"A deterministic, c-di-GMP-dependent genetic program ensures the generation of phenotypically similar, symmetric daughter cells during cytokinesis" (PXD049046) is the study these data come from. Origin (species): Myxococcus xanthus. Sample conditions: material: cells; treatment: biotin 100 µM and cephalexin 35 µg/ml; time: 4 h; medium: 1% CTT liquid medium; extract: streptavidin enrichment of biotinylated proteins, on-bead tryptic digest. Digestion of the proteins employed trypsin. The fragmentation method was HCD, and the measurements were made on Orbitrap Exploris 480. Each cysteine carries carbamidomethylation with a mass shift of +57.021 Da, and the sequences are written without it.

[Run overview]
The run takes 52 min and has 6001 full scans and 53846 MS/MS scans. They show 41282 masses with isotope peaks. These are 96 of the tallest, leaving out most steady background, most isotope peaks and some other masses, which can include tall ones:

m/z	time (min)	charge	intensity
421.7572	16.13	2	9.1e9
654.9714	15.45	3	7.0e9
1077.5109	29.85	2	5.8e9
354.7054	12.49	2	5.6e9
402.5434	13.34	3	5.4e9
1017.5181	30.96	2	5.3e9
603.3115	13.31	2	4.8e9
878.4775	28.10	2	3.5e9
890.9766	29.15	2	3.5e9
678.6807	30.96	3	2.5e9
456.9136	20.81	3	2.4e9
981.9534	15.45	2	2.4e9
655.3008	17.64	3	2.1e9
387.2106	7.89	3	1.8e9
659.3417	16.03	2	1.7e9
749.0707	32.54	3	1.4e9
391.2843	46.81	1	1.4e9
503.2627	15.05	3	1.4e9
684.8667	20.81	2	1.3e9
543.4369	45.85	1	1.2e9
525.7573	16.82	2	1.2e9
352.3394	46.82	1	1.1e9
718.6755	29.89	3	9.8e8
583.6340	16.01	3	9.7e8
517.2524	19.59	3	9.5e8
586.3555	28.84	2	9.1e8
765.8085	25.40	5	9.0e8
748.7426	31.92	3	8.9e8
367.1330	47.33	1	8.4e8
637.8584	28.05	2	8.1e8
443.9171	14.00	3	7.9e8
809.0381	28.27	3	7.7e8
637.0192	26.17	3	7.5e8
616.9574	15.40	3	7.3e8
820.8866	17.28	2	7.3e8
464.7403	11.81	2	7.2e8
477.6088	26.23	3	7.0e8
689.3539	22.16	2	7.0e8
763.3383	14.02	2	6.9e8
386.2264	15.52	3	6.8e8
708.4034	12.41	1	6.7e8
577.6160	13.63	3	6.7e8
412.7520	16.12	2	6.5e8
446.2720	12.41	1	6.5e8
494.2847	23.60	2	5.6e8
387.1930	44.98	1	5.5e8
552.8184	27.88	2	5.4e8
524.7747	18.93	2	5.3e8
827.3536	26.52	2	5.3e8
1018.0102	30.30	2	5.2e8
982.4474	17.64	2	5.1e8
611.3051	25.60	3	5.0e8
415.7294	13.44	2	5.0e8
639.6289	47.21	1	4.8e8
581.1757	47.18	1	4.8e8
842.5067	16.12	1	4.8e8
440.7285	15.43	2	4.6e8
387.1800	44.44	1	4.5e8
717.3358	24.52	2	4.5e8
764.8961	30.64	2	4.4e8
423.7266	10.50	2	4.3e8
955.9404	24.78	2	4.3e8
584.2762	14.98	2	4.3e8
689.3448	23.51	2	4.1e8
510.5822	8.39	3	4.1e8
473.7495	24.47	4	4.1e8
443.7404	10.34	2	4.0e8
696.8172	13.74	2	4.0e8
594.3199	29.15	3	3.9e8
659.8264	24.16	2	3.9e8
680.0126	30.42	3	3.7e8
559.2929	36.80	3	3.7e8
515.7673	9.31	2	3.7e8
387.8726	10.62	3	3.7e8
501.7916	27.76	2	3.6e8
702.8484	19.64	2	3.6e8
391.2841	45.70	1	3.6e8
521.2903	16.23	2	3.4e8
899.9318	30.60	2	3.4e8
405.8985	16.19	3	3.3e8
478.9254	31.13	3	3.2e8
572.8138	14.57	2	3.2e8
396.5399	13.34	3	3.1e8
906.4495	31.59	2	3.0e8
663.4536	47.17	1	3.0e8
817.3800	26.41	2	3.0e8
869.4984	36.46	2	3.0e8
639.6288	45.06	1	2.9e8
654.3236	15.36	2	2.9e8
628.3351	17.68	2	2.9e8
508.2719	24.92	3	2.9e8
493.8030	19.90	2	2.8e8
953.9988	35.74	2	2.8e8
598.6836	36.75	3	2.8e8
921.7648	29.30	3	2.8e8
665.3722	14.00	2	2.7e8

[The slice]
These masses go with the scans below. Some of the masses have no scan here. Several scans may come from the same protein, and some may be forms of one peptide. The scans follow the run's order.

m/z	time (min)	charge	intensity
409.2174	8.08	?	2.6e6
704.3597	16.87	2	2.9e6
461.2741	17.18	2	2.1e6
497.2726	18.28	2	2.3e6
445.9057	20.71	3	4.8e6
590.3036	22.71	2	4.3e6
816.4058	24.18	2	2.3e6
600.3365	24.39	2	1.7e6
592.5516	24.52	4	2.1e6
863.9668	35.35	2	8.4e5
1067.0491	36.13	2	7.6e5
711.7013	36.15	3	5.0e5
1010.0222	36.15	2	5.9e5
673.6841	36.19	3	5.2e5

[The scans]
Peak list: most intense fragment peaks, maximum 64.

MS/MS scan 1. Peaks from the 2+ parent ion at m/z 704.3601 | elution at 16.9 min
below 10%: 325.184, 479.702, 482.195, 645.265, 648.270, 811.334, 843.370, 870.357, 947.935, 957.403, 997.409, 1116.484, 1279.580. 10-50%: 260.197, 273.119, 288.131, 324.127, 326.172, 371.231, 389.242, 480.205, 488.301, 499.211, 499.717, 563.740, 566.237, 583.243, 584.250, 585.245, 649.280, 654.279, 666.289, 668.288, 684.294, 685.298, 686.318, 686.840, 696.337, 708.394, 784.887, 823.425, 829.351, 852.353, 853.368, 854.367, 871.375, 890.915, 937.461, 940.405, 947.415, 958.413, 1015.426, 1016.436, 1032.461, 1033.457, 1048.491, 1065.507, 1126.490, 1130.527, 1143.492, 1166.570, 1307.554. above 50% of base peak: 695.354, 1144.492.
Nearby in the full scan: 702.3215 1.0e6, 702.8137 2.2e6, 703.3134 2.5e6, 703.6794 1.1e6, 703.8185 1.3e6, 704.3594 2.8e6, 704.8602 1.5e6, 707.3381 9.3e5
Call: QLTQNDGYVEIK
Probability correct: 99%
From: Threonine--tRNA ligase (thrS, Q1D6E3)
Assigned peaks:
parent-H2O(2+) 695.354
y10 1166.570
y8 937.461
y2 260.197
y7 823.425
y6 708.394
y3 389.242
b10-H2O 1130.527
y3-H2O 371.231
y9 1065.507
b3-NH3 326.172
y9-NH3 1048.491
y4 488.301
b3-H2O 325.184

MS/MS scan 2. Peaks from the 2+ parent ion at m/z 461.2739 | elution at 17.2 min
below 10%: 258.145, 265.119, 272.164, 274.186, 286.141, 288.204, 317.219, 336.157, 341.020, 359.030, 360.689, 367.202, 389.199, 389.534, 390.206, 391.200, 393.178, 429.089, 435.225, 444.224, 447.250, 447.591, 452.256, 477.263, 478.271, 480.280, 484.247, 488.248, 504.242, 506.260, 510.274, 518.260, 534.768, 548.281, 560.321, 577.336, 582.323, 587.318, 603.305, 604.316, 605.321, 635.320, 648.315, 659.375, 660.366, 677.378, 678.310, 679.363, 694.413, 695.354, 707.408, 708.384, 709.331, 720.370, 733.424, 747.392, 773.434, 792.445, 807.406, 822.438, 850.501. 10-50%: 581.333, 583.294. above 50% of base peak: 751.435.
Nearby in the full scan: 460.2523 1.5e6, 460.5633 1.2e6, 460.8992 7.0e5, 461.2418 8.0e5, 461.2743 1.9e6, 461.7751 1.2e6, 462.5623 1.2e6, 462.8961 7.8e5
Call: AVGLTYAVK
Probability correct: 99%
From: Threonine--tRNA ligase (thrS, Q1D6E3)
Assigned peaks:
y7 751.435
y5 581.333
y3 317.219
y6-NH3 677.378
y4 480.280
b6-H2O 587.318
y7-H2O 733.424
int. GLTY 435.225
y8 850.501
int. TYA 336.157
y6 694.413
Apparently also in the isolation window: KDFSAEVVEEAR/3 at m/z 460.56, with b3 391.200, y4 504.242, y5 603.305, b6 678.310

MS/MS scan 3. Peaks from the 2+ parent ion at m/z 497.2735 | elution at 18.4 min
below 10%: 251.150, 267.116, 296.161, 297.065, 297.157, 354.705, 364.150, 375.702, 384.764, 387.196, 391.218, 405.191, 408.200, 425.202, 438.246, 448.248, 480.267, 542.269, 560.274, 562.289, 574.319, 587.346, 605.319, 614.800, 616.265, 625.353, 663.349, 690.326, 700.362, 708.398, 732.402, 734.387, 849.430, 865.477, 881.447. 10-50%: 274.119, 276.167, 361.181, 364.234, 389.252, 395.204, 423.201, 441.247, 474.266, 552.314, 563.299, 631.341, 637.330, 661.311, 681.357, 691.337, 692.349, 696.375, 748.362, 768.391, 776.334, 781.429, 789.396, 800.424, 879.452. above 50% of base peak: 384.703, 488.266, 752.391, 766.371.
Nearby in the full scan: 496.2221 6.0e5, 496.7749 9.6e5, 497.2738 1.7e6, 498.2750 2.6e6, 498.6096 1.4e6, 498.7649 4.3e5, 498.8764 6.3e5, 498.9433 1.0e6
Call: QLAEYLTR
Probability correct: 99%
From: Threonine--tRNA ligase (thrS, Q1D6E3)
Assigned peaks:
parent-H2O(2+) 488.266
y6 752.391
y4 552.314
y5 681.357
y2 276.167
y3 389.252
y7 865.477
b4-NH3 425.202
y6-H2O 734.387
y5-H2O 663.349
int. AEY 364.150
b3-NH3 296.161
b6-H2O 700.362

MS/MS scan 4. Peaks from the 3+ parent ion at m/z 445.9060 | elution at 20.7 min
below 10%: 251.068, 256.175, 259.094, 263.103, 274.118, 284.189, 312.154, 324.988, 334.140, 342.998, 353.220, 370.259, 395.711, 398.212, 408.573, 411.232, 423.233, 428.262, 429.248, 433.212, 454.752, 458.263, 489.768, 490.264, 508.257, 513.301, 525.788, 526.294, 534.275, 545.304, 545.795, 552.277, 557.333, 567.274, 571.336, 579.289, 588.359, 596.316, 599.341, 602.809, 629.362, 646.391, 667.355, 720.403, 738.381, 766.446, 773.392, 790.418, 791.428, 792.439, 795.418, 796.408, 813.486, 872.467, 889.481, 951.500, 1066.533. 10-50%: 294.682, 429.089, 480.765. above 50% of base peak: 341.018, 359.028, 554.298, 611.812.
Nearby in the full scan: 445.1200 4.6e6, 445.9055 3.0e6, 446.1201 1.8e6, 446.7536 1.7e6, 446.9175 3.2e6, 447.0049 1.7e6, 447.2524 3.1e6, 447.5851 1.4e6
Call: IDFAVSDSIGRR
Probability correct: 99%
From: Threonine--tRNA ligase (thrS, Q1D6E3)
Assigned peaks:
y10(2+) 554.298
y11(2+) 611.812
y9(2+) 480.765
y5(2+) 294.682
y7-NH3 773.392
int. DFA 334.140
y7(2+) 395.711
y11-H2O(2+) 602.809
y8-NH3 872.467
y5 588.359
y5-NH3 571.336
y7 790.418
y8 889.481

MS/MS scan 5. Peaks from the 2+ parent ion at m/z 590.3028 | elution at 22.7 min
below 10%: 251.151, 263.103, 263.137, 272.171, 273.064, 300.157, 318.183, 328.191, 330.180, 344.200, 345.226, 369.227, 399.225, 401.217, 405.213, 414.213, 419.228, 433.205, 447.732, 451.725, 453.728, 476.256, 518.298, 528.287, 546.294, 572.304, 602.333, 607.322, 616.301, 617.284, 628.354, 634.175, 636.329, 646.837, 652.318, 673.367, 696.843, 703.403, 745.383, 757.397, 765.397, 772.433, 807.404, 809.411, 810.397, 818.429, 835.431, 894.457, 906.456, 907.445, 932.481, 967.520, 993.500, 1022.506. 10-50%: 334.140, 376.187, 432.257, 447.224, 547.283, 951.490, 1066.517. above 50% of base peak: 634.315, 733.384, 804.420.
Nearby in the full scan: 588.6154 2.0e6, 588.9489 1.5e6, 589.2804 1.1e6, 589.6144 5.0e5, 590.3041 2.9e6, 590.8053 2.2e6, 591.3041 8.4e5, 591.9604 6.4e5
Against scan 4, this peptide measures about 156.11 Da lighter. Moved by the same mass: scan 4's y5 to 432.257 (y4 here), y7 to 634.315 (y6 here), y8 to 733.384 (y7 here).
Call: IDFAVSDSIGR
Probability correct: 99%
From: Threonine--tRNA ligase (thrS, Q1D6E3)
Assigned peaks:
y6 634.315
y7 733.384
y8 804.420
y9 951.490
y10 1066.517
b3 376.187
y4 432.257
int. DFA 334.140
y5 547.283
b4 447.224
int. DFAV 433.205
int. DF 263.103
a4 419.228
b5 546.294
int. FAV 318.183
y3 345.226
int. FAVS 405.213
y6-H2O 616.301
a5 518.298
y6-NH3 617.284
b5-H2O 528.287

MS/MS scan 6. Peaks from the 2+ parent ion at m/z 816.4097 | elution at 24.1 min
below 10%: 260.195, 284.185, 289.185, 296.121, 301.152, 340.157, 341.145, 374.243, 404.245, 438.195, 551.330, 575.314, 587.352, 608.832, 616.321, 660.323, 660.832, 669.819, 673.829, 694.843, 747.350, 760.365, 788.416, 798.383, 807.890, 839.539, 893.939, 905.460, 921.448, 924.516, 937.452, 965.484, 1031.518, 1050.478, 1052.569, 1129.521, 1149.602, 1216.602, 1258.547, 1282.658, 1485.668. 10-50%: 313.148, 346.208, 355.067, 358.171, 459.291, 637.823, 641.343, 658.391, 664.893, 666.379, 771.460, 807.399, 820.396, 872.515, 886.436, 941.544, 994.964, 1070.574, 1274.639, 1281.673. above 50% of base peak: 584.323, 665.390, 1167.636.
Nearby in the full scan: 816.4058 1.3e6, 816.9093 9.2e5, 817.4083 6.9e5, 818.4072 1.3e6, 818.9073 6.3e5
Call: LGDDSLWDRAEGGLK
Probability correct: 90%
From: Threonine--tRNA ligase (thrS, Q1D6E3)
Assigned peaks:
parent-H2O(2+) 807.399
y11(2+) 616.321
y9 1031.518
y12(2+) 673.829
b14 1485.668
y2 260.195
b11 1258.547
parent-NH3(2+) 807.890
b10 1129.521
y4 374.243

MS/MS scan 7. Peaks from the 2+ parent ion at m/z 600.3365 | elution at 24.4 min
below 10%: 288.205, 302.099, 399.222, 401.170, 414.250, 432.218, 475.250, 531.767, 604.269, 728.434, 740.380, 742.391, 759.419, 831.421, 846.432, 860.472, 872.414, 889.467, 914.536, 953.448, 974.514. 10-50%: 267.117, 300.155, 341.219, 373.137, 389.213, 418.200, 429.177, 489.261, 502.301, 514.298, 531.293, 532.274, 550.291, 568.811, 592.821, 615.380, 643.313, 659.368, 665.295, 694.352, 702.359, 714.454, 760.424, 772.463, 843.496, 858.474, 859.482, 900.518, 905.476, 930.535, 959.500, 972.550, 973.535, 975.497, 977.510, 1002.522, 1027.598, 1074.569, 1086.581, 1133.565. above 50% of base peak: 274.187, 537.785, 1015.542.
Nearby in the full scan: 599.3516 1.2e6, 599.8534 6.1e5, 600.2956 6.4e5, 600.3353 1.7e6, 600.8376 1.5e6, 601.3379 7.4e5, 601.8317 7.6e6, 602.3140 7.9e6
Call: IADGEVLLDVR
Probability correct: 99%
From: L-seryl-tRNA(Sec) selenium transferase (selA, Q1D729)
Assigned peaks:
y9 1015.542
y2 274.187
y5 615.380
y10 1086.581
y6 714.454
y8 900.518
y7 843.496
y4 502.301
b3 300.155
int. ADGE 373.137
y3 389.213
int. DGE 302.099
int. DGEV 401.170
int. GEVL 399.222

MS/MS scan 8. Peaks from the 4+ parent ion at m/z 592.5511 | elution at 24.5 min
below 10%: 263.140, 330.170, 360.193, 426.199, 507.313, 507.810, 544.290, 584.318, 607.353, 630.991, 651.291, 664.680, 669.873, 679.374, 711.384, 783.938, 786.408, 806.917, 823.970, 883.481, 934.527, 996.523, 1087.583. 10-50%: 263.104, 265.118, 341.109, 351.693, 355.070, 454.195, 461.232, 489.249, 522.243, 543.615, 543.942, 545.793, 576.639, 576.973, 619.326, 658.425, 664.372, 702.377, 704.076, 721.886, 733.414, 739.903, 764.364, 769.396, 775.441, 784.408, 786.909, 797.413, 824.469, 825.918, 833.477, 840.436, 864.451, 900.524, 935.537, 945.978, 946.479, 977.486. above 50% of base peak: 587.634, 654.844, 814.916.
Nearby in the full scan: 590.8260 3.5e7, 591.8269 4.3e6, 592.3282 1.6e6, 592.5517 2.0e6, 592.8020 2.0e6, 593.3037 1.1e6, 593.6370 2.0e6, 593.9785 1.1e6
Call: FDLTYVGEDNAEHRPVVLHR
Probability correct: 99%
From: Threonine--tRNA ligase (thrS, Q1D6E3)
Assigned peaks:
y14(2+) 814.916
y15(2+) 864.451
b2 263.104
y15(3+) isotope 576.973
y18(3+) 702.377
y16(2+) isotope 946.479
y12(2+) 721.886
y11(2+) 664.372
y16(2+) 945.978
y14(3+) 543.615
y15(3+) 576.639
y13(2+) isotope 786.909
y17(2+) 996.523
y8(2+) isotope 507.810
y8(2+) 507.313
y16(3+) 630.991
y13(2+) 786.408
y10(2+) 607.353
y17(3+) 664.680
int. DLT 330.170

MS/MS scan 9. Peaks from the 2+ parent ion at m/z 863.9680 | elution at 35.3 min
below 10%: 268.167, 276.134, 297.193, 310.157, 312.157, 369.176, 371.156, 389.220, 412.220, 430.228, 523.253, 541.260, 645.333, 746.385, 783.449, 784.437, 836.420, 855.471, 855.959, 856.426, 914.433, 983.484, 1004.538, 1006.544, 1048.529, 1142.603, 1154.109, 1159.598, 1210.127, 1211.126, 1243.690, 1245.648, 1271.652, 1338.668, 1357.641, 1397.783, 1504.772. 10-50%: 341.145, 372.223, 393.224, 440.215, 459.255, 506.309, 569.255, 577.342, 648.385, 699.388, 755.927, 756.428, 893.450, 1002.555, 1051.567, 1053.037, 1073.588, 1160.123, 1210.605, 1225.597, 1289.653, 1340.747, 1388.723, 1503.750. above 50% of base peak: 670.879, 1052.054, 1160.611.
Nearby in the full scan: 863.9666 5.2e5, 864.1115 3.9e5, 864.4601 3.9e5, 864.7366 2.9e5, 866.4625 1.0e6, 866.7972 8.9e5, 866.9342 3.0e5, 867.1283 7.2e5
Call: ESIGPGLAK[Biotin]AALFAR
Probability correct: 90%
From: Threonine--tRNA ligase (thrS, Q1D6E3)
Assigned peaks:
y11(2+) 670.879
y12(2+) 699.388
y8 1073.588
y6 648.385
y7 1002.555
y11 1340.747
y3 393.224
y5 577.342
y13(2+) isotope 756.428
y4 506.309
y13(2+) 755.927
b6-H2O 523.253
y12 1397.783
b4-H2O 369.176
y10 1243.690
b6 541.260
int. IGP 268.167
b3-H2O 312.157

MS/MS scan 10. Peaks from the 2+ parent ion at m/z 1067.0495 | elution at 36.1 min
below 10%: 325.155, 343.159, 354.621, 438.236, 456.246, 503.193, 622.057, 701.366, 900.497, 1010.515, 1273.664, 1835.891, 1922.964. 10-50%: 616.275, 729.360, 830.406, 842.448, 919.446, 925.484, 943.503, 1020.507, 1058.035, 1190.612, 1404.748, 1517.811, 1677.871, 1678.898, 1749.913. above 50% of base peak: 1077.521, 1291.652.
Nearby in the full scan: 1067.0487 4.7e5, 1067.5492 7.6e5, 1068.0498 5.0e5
Call: LPSSACILTLGTPEEFLER
Probability correct: 99%
From: L-seryl-tRNA(Sec) selenium transferase (selA, Q1D729)
Assigned peaks:
y9 1077.521
y11 1291.652
y12 1404.748
y10 1190.612
y7 919.446
b7 729.360
b6 616.275
y14 1677.871
b9-H2O 925.484
parent-H2O(2+) 1058.035
y8 1020.507
b8 842.448
b9 943.503
y13 1517.811
y16 1835.891
y17 1922.964
a7 701.366
b5-H2O 438.236
y11-H2O 1273.664
b5 456.246
y18(2+) 1010.515
int. PSSAC 503.193
int. PSSA 343.159

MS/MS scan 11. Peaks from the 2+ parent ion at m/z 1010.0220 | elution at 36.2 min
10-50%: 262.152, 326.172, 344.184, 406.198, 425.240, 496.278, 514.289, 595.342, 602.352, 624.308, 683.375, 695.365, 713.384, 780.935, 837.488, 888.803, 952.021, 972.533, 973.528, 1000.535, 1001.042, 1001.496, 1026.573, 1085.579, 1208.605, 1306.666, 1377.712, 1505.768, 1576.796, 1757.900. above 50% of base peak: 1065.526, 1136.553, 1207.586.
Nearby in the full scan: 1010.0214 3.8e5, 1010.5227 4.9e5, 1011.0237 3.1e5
Call: ELTVAQAVAAGADVVAFSGDK
Probability correct: 99%
From: L-seryl-tRNA(Sec) selenium transferase (selA, Q1D729)
Assigned peaks:
y13 1207.586
y12 1136.553
y11 1065.526
y15 1377.712
y14 1306.666
y6 624.308
y17 1576.796
b3-H2O 326.172
b4-H2O 425.240
b7-H2O 695.365
y16 1505.768
parent-NH3(2+) 1001.496
b5-H2O 496.278
b7 713.384
y4 406.198
b3 344.184
b19 1757.900
b5 514.289

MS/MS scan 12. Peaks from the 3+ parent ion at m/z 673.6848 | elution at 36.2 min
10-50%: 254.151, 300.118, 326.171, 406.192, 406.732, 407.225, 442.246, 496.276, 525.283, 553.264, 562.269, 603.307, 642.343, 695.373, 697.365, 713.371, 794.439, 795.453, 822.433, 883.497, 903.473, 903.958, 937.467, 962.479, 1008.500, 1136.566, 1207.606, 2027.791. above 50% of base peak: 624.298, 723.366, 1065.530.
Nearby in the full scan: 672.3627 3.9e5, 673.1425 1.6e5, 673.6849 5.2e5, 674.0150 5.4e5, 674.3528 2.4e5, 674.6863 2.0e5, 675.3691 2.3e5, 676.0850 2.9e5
Same neutral mass as scan 11, at another charge and at about the same time. Recurring here: that scan's b7, y4, y6, y11, y12 and y13.
Call: ELTVAQAVAAGADVVAFSGDK
Probability correct: 99%
From: L-seryl-tRNA(Sec) selenium transferase (selA, Q1D729)
Assigned peaks:
y7 723.366
y6 624.298
y11 1065.530
y13 1207.606
y5 553.264
y9 937.467
b7-H2O 695.373
y8 822.433
y4 406.192
b8-H2O 794.439
y12 1136.566
b7 713.371
y10 1008.500
b6 642.343
b9 883.497
b5-H2O 496.276
b3-H2O 326.171

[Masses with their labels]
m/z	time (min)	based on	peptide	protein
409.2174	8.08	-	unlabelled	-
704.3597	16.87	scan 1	QLTQNDGYVEIK	thrS
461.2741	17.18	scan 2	AVGLTYAVK	thrS
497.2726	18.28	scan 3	QLAEYLTR	thrS
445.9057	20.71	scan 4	IDFAVSDSIGRR	thrS
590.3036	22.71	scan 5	IDFAVSDSIGR	thrS
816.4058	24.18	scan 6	LGDDSLWDRAEGGLK	thrS
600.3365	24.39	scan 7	IADGEVLLDVR	selA
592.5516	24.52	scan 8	FDLTYVGEDNAEHRPVVLHR	thrS
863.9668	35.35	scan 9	ESIGPGLAK[Biotin]AALFAR	thrS
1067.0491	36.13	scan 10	LPSSACILTLGTPEEFLER	selA
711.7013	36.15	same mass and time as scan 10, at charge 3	LPSSACILTLGTPEEFLER	selA
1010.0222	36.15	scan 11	ELTVAQAVAAGADVVAFSGDK	selA
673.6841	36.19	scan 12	ELTVAQAVAAGADVVAFSGDK	selA

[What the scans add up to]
- Scans 1, 2, 3, 4, 5, 6, 8 and 9: 8 peptides of Threonine--tRNA ligase (thrS, Q1D6E3). These scans cover residues 29-43, 233-240, 288-299, 418-426, 435-449, 473-484 and 500-519 of its 642 residues.
- Scans 7, 10, 11 and 12: 3 peptides of L-seryl-tRNA(Sec) selenium transferase (selA, Q1D729). These scans cover residues 278-298, 402-420 and 432-442 of its 465 residues.